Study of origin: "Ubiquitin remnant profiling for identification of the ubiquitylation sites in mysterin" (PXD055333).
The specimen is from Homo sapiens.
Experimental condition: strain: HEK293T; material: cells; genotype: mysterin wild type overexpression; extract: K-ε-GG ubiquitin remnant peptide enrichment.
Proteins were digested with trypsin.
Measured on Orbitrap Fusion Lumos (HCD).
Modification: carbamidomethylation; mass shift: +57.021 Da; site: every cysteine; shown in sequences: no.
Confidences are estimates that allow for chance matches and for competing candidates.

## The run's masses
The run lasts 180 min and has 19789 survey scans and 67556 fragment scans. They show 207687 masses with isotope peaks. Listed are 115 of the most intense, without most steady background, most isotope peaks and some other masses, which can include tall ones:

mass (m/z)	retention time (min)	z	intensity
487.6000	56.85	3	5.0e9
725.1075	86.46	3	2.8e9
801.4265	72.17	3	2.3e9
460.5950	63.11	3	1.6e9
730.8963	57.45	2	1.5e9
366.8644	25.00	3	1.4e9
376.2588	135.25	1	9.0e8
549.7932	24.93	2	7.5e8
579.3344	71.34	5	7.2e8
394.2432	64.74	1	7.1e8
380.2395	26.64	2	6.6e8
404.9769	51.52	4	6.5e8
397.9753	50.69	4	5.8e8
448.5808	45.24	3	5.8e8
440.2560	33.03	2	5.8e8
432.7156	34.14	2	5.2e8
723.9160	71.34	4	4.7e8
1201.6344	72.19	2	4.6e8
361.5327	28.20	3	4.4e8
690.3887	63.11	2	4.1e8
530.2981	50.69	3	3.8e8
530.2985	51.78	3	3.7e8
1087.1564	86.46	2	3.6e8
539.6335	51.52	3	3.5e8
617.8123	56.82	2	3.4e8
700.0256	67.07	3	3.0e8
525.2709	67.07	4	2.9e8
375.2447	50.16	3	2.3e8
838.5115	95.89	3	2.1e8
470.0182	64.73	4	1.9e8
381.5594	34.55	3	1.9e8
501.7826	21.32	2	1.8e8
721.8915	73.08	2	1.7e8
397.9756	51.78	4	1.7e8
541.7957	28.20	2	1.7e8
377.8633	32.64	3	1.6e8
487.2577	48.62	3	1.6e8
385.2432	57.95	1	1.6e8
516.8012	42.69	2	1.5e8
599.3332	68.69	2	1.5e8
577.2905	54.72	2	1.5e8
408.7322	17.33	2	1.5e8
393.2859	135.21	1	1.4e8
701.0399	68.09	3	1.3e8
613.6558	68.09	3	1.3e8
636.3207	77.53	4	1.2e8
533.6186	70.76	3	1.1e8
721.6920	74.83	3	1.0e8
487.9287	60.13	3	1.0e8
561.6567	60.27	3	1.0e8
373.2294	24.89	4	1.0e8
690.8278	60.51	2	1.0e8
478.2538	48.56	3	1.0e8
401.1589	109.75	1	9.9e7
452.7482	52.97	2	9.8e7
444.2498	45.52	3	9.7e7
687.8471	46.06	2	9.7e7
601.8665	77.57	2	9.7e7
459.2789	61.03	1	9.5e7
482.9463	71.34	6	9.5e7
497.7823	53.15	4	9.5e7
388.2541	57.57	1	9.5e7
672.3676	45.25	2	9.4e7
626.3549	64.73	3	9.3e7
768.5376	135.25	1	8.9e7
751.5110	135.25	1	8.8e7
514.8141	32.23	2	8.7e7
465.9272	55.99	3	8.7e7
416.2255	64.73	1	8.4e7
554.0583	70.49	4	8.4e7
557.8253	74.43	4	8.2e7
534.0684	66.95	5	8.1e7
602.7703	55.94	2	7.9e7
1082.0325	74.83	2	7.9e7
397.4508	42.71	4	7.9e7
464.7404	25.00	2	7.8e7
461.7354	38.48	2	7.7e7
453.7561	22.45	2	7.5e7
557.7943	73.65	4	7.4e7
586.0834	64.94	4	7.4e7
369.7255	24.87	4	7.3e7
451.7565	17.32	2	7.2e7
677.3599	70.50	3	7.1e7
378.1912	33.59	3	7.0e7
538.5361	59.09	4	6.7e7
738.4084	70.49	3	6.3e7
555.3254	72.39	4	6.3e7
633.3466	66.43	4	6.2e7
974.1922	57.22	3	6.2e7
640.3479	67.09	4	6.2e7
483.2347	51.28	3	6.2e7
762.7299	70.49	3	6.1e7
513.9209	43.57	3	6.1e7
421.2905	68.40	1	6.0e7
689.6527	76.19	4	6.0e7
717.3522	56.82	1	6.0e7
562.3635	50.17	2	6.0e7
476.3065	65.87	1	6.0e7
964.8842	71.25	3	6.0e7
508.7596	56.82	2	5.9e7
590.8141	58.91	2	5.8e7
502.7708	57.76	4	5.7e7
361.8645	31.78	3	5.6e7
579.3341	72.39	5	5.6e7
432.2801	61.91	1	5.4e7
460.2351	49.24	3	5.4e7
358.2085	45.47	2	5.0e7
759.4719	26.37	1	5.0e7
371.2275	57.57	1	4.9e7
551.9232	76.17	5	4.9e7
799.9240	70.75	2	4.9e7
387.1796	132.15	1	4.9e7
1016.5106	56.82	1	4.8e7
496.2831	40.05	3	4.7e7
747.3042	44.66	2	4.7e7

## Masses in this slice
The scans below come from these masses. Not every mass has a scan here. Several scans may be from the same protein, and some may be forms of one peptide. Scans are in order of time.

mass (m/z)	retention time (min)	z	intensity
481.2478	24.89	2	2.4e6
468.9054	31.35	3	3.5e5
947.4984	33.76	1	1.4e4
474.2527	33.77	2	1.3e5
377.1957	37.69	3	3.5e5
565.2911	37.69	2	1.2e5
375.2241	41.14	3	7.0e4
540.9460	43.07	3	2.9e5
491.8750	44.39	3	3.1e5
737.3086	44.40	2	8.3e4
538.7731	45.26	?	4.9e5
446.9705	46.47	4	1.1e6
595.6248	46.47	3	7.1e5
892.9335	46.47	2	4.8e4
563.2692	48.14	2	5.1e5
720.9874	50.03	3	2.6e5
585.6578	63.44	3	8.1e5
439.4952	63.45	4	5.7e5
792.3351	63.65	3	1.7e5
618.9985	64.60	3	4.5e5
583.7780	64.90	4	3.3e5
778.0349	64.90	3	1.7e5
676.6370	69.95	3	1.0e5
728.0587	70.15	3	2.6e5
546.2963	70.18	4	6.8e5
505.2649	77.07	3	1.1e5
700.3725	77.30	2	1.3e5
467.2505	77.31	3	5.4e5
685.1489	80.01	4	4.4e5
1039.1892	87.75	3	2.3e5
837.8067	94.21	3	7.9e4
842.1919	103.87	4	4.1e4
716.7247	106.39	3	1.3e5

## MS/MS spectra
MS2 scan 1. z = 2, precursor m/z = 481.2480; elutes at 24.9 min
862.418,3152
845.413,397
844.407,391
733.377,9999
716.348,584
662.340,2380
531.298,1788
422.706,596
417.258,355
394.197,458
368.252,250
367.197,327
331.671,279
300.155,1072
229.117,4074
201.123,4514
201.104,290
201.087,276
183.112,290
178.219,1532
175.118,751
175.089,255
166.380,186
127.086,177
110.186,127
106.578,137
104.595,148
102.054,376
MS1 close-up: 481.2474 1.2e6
Peak assignments: 175.118 y1 +R, 417.258 y2 +K(gg), 531.298 y3 +N, 662.340 y4 +M, 331.671 y4++, 733.377 y5 +A, 367.197 y5++, 862.418 y6 +E, 229.117 b2 +VE, 300.155 b3 +A, 394.197 b6++ +MNK(gg), 716.348 y5-NH3, 844.407 y6-H2O, 422.706 y6-H2O++, 201.123 a2, 201.087 internal EA, 102.054 imm(E), 845.413 y6-H2O 13C
Best match: VEAMNK(gg)R 99%
Source protein: X-ray repair cross-complementing protein 6 (XRCC6, P12956)

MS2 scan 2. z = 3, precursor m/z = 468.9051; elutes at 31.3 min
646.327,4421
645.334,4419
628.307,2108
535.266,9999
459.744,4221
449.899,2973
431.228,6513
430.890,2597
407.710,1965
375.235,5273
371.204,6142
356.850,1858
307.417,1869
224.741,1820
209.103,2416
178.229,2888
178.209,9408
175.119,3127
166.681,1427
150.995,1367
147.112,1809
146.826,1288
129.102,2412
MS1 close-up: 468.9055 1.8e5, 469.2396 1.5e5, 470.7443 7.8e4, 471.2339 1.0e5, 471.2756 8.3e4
Peak assignments: 175.119 y1 +R, 375.235 y3 +TV, 535.266 y4 +C, 371.204 b3 +RVD, 628.307 b5 +QE
Best match: RVDQEK(gg)CTVR 99%
Source protein: Transcriptional repressor NF-X1 (NFX1, Q12986)

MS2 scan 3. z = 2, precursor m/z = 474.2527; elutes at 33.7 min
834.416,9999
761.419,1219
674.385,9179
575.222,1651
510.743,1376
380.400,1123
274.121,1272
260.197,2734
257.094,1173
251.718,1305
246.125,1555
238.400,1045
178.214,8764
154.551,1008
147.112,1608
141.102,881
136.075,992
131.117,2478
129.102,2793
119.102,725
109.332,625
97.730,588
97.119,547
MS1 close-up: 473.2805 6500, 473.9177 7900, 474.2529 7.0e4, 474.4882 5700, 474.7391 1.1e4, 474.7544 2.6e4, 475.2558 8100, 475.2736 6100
Peak assignments: 147.112 y1 +K, 260.197 y2 +L, 674.385 y5 +GK(gg)D, 834.416 y6 +C, 274.121 b2 +IC, 129.102 y1-H2O, 246.125 a2, 575.222 internal CGK(gg)D
Best match: ICGK(gg)DLK 85% / something else 15%
Source protein: Transcriptional repressor NF-X1 (NFX1, Q12986)

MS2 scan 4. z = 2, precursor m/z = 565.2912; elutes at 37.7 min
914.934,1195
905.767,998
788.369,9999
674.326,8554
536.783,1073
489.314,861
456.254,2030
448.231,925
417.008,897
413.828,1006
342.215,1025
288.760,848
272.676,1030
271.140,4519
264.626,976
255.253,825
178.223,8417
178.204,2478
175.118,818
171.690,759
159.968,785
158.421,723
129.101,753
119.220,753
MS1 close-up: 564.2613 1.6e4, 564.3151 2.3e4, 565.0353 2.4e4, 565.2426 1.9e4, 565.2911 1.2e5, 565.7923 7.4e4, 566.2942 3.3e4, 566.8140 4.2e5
Peak assignments: 175.118 y1 +R, 448.231 y3 +WS, 674.326 y5 +PE, 788.369 y6 +N, 342.215 b2 +VK(gg), 456.254 b3 +N
Best match: VK(gg)NPEWSR 95%
Source protein: Transcriptional repressor NF-X1 (NFX1, Q12986)

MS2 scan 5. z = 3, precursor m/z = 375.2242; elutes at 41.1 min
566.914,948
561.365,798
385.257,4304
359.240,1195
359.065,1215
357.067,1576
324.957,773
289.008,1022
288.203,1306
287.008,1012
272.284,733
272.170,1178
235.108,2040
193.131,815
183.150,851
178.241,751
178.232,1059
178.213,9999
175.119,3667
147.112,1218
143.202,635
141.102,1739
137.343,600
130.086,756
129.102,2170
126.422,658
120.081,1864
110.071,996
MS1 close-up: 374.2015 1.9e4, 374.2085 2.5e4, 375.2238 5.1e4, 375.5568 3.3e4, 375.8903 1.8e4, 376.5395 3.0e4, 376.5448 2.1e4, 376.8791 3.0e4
Peak assignments: 175.119 y1 +R, 288.203 y2 +L, 385.257 y3 +P, 193.131 y3++, 120.081 b2-H2O++
Best match: KQAGPASVPLR 45% / something else 55%
Source protein: Protein disulfide-isomerase A3 (PDIA3, P30101), if the peptide is right

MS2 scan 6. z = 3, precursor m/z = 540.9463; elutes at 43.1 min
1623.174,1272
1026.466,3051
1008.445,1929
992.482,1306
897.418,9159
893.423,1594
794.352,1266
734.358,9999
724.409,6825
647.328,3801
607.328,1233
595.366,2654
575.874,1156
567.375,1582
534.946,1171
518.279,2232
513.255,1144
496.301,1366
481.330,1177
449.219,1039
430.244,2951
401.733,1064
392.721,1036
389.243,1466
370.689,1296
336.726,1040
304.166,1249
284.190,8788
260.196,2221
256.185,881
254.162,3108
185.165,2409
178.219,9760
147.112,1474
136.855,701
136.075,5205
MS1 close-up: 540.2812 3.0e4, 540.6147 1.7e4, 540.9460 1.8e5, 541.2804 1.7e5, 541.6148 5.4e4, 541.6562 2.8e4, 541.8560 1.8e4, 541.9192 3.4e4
Peak assignments: 147.112 y1 +K, 260.196 y2 +L, 389.243 y3 +E, 518.279 y4 +E, 647.328 y5 +E, 734.358 y6 +S, 897.418 y7 +Y, 449.219 y7++, 1026.466 y8 +E, 254.162 b2 +RP, 496.301 b3 +K(gg), 595.366 b4 +V, 724.409 b5 +E, 1008.445 y8-H2O, 567.375 a4, 534.946 parent-H2O+++, 136.075 imm(Y)
Best match: RPK(gg)VEYSEEELK 99%
Source protein: X-ray repair cross-complementing protein 6 (XRCC6, P12956)

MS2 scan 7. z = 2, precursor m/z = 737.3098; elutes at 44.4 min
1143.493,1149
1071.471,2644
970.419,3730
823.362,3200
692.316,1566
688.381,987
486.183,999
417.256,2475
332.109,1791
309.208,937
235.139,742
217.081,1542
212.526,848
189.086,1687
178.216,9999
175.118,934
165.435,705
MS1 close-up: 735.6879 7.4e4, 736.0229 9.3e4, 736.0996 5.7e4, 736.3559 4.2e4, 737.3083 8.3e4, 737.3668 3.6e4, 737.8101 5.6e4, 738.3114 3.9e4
Peak assignments: 175.118 y1 +R, 417.256 y2 +K(gg), 692.316 y4 +CD, 823.362 y5 +M, 970.419 y6 +F, 1071.471 y7 +T, 217.081 b2 +SE, 332.109 b3 +D, 486.183 b5-H2O, 189.086 a2
Best match: SEDATFMCDK(gg)R 99%
Source protein: Transcriptional repressor NF-X1 (NFX1, Q12986)

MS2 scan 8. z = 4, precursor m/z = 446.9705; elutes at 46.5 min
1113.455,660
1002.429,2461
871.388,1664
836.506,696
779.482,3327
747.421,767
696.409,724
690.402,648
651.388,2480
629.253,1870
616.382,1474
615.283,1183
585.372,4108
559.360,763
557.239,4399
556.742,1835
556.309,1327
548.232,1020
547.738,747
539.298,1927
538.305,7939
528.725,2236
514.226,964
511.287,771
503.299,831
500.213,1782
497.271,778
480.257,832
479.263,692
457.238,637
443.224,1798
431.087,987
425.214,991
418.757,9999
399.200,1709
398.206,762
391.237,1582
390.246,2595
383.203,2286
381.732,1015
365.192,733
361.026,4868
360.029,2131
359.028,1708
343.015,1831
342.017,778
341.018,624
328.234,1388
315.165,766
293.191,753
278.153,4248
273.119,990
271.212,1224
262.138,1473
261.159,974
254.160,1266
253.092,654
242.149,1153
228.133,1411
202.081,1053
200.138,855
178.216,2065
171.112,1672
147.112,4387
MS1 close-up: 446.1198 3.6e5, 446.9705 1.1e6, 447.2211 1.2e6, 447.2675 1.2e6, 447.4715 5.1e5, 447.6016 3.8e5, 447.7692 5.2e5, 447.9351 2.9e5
Peak assignments: 147.112 y1 +K, 262.138 y2 +D, 399.200 y3 +H, 514.226 y4 +D, 629.253 y5 +D, 871.388 y6 +K(gg), 1002.429 y7 +M, 615.283 y9++ +VQ, 171.112 b2 +VA, 242.149 b3 +A, 443.224 b5 +SN, 556.309 b6 +I, 1113.455 y8-NH3, 556.742 y8-H2O++, 557.239 y8-NH3++, 425.214 b5-H2O, 538.305 b6-H2O, 273.119 internal ASN, 315.165 internal SNI
Best match: VAASNIVQMK(gg)DDHDK 99%
Source protein: Proteasome subunit beta type-2 (PSMB2, P49721)

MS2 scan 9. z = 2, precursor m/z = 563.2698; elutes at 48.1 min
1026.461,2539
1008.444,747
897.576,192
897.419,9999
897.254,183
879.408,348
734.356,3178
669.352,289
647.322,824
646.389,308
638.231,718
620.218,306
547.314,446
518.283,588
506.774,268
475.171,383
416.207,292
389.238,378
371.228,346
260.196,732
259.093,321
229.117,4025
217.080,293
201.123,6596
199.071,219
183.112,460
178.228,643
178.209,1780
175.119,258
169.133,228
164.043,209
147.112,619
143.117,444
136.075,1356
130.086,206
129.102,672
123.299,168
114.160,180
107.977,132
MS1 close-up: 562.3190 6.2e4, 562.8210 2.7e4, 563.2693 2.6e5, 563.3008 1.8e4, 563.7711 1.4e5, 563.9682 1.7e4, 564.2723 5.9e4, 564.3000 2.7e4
Relative to scan 6, this peptide measures about 495.29 Da lighter. Recurring here: scan 6's y1, y2, y3, y4, y5, y6, y7 and y8. Moved by the same mass: scan 6's b5 to 229.117 (b2 here).
Peak assignments: 147.112 y1 +K, 260.196 y2 +L, 389.238 y3 +E, 518.283 y4 +E, 647.322 y5 +E, 734.356 y6 +S, 897.419 y7 +Y, 1026.461 y8 +E, 229.117 b2 +VE, 129.102 y1-H2O, 130.086 y1-NH3, 371.228 y3-H2O, 879.408 y7-H2O, 1008.444 y8-H2O, 201.123 a2, 199.071 internal SE-H2O, 217.080 internal SE, 259.093 internal EE, 136.075 imm(Y)
Best match: VEYSEEELK 99%
Source protein: X-ray repair cross-complementing protein 6 (XRCC6, P12956)

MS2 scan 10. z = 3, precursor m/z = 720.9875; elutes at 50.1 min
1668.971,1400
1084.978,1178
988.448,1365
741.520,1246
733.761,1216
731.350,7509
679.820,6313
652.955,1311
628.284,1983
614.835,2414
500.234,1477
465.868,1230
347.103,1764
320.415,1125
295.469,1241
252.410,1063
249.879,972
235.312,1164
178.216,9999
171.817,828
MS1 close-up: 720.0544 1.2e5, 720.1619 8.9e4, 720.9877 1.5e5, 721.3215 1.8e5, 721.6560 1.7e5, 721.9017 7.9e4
Peak assignments: 731.350 y6, 679.820 y10++, 347.103 b3 +GEC, 628.284 internal PCK(gg)Q
Best match: GECLVDEPCK(gg)QPCTTPR 60% / something else 40%
Source protein: Transcriptional repressor NF-X1 (NFX1, Q12986), if the peptide is right

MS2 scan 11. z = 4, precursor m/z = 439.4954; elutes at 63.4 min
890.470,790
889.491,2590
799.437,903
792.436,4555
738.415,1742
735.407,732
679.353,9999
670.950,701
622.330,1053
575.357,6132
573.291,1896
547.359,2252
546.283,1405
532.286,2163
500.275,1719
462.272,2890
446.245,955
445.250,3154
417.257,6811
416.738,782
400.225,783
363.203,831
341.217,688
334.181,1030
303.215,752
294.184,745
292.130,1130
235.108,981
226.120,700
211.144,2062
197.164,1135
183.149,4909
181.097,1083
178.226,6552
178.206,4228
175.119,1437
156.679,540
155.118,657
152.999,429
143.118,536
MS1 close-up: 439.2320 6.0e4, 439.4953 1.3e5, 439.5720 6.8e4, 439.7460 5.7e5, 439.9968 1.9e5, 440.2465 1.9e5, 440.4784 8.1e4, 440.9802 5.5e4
Peak assignments: 175.119 y1 +R, 417.257 y2 +K(gg), 532.286 y3 +D, 679.353 y4 +F, 792.436 y5 +L, 889.491 y6 +P, 445.250 y6++, 363.203 b3 +KYA, 462.272 b4 +V, 575.357 b5 +L, 738.415 b6 +Y, 500.275 y7-H2O++, 547.359 a5, 183.149 internal PL-CO, 211.144 internal PL, 226.120 internal QP, 235.108 internal YA, 292.130 internal YQ
Best match: KYAVLYQPLFDK(gg)R 99%
Source protein: Nucleosome assembly protein 1-like 1 (NAP1L1, P55209)

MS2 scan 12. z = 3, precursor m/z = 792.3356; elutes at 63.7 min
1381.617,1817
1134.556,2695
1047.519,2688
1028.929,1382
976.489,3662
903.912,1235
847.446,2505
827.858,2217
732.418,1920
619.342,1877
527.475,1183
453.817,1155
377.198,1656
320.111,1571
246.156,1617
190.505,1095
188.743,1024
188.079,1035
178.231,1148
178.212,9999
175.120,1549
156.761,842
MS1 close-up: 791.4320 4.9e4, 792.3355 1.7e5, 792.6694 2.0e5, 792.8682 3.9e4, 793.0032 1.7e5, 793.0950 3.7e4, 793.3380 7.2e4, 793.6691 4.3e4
Peak assignments: 175.120 y1 +R, 246.156 y2 +A, 377.198 y3 +M, 619.342 y4 +K(gg), 732.418 y5 +L, 847.446 y6 +D, 976.489 y7 +E, 1047.519 y8 +A, 1134.556 y9 +S, 1381.617 y11 +SC, 827.858 y14++ +ESG, 320.111 b3 +MGM, 903.912 y16-H2O++
Best match: MGMACGLESGSCSAEDLK(gg)MAR 99%
Source protein: Transcription factor Dp-1 (TFDP1, Q14186)

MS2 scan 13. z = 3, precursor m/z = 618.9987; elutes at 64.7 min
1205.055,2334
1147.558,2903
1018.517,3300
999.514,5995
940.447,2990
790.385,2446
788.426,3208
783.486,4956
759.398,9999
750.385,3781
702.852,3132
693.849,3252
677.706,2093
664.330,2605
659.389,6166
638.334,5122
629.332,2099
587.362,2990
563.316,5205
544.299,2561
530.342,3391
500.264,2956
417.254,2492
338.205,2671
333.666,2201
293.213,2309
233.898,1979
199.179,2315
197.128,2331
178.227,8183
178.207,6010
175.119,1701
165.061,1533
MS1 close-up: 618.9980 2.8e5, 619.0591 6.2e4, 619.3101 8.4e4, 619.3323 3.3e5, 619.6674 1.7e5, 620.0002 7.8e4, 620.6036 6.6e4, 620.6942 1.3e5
Peak assignments: 175.119 y1 +R, 417.254 y2 +K(gg), 530.342 y3 +L, 659.389 y4 +E, 788.426 y5 +E, 1018.517 y7 +ET, 1147.558 y8 +E, 638.334 y9++ +K, 702.852 y10++ +E, 759.398 y11++ +L, 338.205 b3 +(pyro)-QII, 629.332 y9-H2O++, 693.849 y10-H2O++, 750.385 y11-H2O++, 197.128 a2
Best match: (pyro)-QIILEKEETEELK(gg)R 99%
Source protein: X-ray repair cross-complementing protein 6 (XRCC6, P12956)

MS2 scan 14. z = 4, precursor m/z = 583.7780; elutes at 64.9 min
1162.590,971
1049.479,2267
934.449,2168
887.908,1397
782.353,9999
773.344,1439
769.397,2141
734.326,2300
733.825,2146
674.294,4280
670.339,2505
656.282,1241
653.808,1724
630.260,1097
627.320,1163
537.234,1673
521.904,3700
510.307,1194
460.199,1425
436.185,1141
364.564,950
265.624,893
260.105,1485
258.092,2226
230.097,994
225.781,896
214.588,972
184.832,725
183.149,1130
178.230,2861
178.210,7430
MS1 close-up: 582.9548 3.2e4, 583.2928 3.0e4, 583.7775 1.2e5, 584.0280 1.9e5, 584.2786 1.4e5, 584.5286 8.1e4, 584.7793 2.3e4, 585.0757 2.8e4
Peak assignments: 436.185 y3 +CEK, 537.234 y4 +T, 674.294 y5 +H, 934.449 y7 +FI, 1049.479 y8 +D, 653.808 y11++ +GSL, 733.825 y12++ +C, 782.353 y13++ +P, 521.904 y13+++, 260.105 b2 +VC, 769.397 b6, 656.282 y5-H2O, 773.344 y13-H2O++, 230.097 internal PC-CO, 258.092 internal PC, 460.199 internal CGK(gg), 510.307 internal GK(gg)PL, 630.260 internal PCGSLD, 734.326 y12++ 13C
Best match: VCGK(gg)PLPCGSLDFIHTCEK 99%
Source protein: Transcriptional repressor NF-X1 (NFX1, Q12986)

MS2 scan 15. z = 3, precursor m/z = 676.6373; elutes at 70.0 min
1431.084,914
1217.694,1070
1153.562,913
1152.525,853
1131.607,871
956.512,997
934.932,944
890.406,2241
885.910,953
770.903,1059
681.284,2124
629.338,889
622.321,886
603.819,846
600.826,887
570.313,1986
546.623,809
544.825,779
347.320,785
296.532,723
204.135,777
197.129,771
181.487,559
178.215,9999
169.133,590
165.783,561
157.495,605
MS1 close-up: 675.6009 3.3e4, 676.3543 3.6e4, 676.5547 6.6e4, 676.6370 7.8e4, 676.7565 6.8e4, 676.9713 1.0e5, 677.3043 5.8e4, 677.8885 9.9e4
Peak assignments: 204.135 y2 +GK, 681.284 y5 +WCM, 1152.525 y8 +TQK(gg), 885.910 y13++
Best match: CPPCTFLTQK(gg)WCMGK 90%
Source protein: Transcriptional repressor NF-X1 (NFX1, Q12986)

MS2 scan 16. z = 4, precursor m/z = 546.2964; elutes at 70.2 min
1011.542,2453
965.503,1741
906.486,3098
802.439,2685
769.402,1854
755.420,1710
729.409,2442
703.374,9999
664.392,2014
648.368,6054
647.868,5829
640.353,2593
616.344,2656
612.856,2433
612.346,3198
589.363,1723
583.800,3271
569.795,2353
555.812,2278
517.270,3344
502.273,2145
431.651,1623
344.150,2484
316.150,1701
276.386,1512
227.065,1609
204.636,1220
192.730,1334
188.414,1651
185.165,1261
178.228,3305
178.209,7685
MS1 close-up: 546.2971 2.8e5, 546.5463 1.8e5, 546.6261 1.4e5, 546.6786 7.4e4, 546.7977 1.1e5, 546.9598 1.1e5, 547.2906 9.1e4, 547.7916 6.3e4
Peak assignments: 517.270 y4, 616.344 y5 +V, 703.374 y6 +S, 802.439 y7 +V, 906.486 b7, 502.273 b8++ +P, 583.800 b9++ +Y, 640.353 b10++ +L
Best match: K(gg)GHQLLDPYLTVSVDQVR 90%
Source protein: Protein kinase C eta type (PRKCH, P24723)

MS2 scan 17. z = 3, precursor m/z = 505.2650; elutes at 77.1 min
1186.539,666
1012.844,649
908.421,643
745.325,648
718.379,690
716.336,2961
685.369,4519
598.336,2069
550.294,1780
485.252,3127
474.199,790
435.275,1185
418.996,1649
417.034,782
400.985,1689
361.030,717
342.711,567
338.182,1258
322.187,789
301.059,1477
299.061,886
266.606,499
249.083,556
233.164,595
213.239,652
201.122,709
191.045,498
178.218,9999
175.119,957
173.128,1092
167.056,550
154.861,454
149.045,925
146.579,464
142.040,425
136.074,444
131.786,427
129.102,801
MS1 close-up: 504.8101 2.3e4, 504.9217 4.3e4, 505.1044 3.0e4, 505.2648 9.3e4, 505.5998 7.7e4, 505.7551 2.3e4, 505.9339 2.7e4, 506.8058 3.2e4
Peak assignments: 175.119 y1 +R, 338.182 y2 +Y, 485.252 y3 +F, 598.336 y4 +L, 685.369 y5 +S, 716.336 b6, 322.187 b2-H2O, 474.199 internal PGGFD, 136.074 imm(Y)
Best match: K(gg)PGGFDISLFYR 99%
Source protein: X-ray repair cross-complementing protein 6 (XRCC6, P12956)

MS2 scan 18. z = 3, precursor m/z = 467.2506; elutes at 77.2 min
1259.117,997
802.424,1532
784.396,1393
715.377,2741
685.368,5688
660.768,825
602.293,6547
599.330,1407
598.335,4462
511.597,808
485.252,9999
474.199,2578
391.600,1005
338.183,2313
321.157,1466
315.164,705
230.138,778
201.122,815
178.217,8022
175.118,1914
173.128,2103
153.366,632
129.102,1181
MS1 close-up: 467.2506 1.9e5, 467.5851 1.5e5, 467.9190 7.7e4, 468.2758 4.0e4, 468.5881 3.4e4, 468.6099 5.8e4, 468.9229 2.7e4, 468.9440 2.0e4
Relative to scan 17, this peptide measures about 114.04 Da lighter. The peaks in common include that scan's y1, y2, y3, y4 and y5. Moved by the same mass: that scan's b6 to 602.293.
Peak assignments: 175.118 y1 +R, 338.183 y2 +Y, 485.252 y3 +F, 598.335 y4 +L, 685.368 y5 +S, 602.293 b6, 715.377 b7 +I, 321.157 y2-NH3, 784.396 b8-H2O, 173.128 internal IS-CO, 201.122 internal IS, 474.199 internal PGGFD
Best match: KPGGFDISLFYR 99%
Source protein: X-ray repair cross-complementing protein 6 (XRCC6, P12956)

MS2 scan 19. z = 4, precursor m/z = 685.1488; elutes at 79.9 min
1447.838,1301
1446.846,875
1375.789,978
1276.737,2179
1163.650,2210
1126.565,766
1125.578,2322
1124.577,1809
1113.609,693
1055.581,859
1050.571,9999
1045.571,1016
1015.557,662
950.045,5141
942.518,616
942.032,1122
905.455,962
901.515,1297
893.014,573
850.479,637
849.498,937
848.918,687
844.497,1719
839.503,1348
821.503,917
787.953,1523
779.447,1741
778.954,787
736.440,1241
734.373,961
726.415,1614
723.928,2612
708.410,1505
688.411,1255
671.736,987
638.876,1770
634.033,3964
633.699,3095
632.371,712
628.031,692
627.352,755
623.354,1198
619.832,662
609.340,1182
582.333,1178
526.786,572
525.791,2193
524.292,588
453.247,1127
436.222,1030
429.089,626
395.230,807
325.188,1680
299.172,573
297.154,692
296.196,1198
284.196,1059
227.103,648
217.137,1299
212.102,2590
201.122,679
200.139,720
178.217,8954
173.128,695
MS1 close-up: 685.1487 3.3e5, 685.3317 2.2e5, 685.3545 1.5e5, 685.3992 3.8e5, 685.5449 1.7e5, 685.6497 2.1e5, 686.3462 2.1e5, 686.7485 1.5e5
Peak assignments: none
Best match: no confident match

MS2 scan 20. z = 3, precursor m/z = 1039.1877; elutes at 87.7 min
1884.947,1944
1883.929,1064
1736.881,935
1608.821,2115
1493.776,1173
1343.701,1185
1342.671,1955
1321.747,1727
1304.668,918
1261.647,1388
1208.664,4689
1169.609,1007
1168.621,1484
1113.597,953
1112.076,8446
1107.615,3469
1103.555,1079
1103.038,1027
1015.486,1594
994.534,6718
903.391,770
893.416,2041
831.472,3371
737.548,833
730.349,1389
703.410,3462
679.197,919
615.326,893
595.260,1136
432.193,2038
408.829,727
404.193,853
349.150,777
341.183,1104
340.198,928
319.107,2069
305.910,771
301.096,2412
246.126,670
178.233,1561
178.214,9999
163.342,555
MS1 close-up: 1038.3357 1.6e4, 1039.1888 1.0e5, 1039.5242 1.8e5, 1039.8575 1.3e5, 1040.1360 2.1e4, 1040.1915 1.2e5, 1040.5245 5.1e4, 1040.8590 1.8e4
Peak assignments: 703.410 y6, 831.472 y7 +Q, 994.534 y8 +Y, 1107.615 y9 +L, 1208.664 y10 +T, 1321.747 y11 +L, 1493.776 y13 +GD, 1608.821 y14 +D, 1736.881 y15 +Q, 1883.929 y16 +F, 1112.076 y18++ +PK(gg), 1168.621 y19++ +L, 1342.671 y22++ +YGQ, 319.107 b3 +ASC, 432.193 b4 +L, 595.260 b5 +Y, 893.416 b8 +GQL, 1103.555 y18-NH3++, 301.096 b3-H2O, 340.198 internal PK(gg), 349.150 internal YGQ, 615.326 internal PK(gg)FQ, 730.349 internal PK(gg)FQD, 1884.947 y16 13C
Best match: ASCLYGQLPK(gg)FQDGDLTLYQSNTILR 99%
Source protein: Glutathione S-transferase P (GSTP1, P09211)

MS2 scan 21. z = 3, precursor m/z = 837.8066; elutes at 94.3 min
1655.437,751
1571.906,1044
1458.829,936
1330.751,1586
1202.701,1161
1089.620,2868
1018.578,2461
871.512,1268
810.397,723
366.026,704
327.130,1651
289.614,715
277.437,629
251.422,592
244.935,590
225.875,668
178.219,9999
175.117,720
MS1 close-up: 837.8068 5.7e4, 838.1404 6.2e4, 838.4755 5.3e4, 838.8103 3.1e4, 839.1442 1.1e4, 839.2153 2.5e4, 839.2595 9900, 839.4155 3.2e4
Peak assignments: 175.117 y1 +R, 871.512 y6, 1018.578 y7 +F, 1089.620 y8 +A, 1202.701 y9 +I, 1330.751 y10 +Q, 1458.829 y11 +Q, 1571.906 y12 +L, 327.130 b3-NH3, 810.397 b7-NH3
Best match: QSQLQELILQQIAFK(gg)NLVQR 90%
Source protein: Transcription factor Dp-1 (TFDP1, Q14186)

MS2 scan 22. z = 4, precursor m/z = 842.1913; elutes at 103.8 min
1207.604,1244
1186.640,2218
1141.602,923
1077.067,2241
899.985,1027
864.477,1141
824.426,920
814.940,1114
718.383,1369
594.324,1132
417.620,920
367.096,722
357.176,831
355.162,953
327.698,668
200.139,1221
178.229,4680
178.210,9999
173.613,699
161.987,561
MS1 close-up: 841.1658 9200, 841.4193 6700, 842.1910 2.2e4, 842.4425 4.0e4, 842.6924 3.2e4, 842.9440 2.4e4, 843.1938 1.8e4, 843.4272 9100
Peak assignments: 1186.640 y9, 814.940 y13++, 864.477 y14++ +V, 899.985 y15++ +A, 1077.067 y18++ +PEQ, 718.383 y18+++, 1141.602 y19++ +E, 357.176 b3 +NLE, 594.324 b6-H2O, 200.139 a2, 355.162 internal PEQ
Best match: NLEALALDLMEPEQAVDLTLPKVEAMNK(gg)R 60% / NLEALALDLMEPEQAVDLTLPK(gg)VEAMNKR 30%
The peaks do not settle the modification site.
Source protein: X-ray repair cross-complementing protein 6 (XRCC6, P12956)

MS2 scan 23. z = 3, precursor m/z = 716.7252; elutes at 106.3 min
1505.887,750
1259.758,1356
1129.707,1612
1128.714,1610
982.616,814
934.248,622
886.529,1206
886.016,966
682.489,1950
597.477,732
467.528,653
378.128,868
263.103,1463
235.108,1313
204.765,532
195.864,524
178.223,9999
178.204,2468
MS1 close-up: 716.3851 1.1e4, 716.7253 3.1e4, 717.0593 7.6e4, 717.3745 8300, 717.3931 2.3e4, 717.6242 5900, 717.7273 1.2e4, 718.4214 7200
Peak assignments: 682.489 y6, 1128.714 y9 +GFK(gg), 1259.758 y10 +M, 886.016 y15++, 263.103 b2 +FD, 378.128 b3 +D, 235.108 a2
Best match: FDDPGLMLMGFK(gg)PLVLLK 90%
Source protein: X-ray repair cross-complementing protein 6 (XRCC6, P12956)

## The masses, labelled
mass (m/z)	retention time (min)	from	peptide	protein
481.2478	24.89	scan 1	VEAMNK(gg)R	XRCC6
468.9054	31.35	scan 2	RVDQEK(gg)CTVR	NFX1
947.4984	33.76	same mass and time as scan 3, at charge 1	ICGK(gg)DLK	NFX1
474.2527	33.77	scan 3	ICGK(gg)DLK	NFX1
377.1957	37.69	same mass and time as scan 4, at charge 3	VK(gg)NPEWSR	NFX1
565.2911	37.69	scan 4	VK(gg)NPEWSR	NFX1
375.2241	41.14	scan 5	KQAGPASVPLR (only a guess)	PDIA3, if the peptide is right
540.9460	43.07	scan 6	RPK(gg)VEYSEEELK	XRCC6
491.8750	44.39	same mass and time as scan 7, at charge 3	SEDATFMCDK(gg)R	NFX1
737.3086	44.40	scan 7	SEDATFMCDK(gg)R	NFX1
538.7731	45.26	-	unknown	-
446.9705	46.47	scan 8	VAASNIVQMK(gg)DDHDK	PSMB2
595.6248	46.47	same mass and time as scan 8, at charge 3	VAASNIVQMK(gg)DDHDK	PSMB2
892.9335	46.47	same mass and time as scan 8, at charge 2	VAASNIVQMK(gg)DDHDK	PSMB2
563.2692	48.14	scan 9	VEYSEEELK	XRCC6
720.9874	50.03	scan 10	GECLVDEPCK(gg)QPCTTPR (uncertain)	NFX1, if the peptide is right
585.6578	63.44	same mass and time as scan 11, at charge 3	KYAVLYQPLFDK(gg)R	NAP1L1
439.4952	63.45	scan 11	KYAVLYQPLFDK(gg)R	NAP1L1
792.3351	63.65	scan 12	MGMACGLESGSCSAEDLK(gg)MAR	TFDP1
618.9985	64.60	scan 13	(pyro)-QIILEKEETEELK(gg)R	XRCC6
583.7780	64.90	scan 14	VCGK(gg)PLPCGSLDFIHTCEK	NFX1
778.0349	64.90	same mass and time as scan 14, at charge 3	VCGK(gg)PLPCGSLDFIHTCEK	NFX1
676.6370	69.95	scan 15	CPPCTFLTQK(gg)WCMGK	NFX1
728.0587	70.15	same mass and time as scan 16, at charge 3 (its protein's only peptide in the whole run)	K(gg)GHQLLDPYLTVSVDQVR	PRKCH (rests on one peptide)
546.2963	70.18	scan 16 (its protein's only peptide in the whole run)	K(gg)GHQLLDPYLTVSVDQVR	PRKCH (rests on one peptide)
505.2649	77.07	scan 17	K(gg)PGGFDISLFYR	XRCC6
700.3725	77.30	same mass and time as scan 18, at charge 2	KPGGFDISLFYR	XRCC6
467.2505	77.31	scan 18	KPGGFDISLFYR	XRCC6
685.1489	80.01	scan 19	unknown	-
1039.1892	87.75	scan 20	ASCLYGQLPK(gg)FQDGDLTLYQSNTILR	GSTP1
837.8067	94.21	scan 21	QSQLQELILQQIAFK(gg)NLVQR	TFDP1
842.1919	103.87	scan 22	NLEALALDLMEPEQAVDLTLPKVEAMNK(gg)R (site uncertain)	XRCC6
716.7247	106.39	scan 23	FDDPGLMLMGFK(gg)PLVLLK	XRCC6

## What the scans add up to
- Scans 1, 6, 9, 13, 17, 18, 22 and 23: 7 peptides of X-ray repair cross-complementing protein 6 (XRCC6, P12956). These scans cover residues 207-218, 326-357, 489-517 and 554-565 of its 609 residues.
- Scans 2, 3, 4, 7, 14 and 15: 6 peptides of Transcriptional repressor NF-X1 (NFX1, Q12986). These scans cover residues 309-318, 426-433, 560-566, 625-643, 677-687 and 792-806 of its 1120 residues. Scan 10 may belong here too.
- Scans 12 and 21: 2 peptides of Transcription factor Dp-1 (TFDP1, Q14186). These scans cover residues 220-239 and 303-323 of its 410 residues.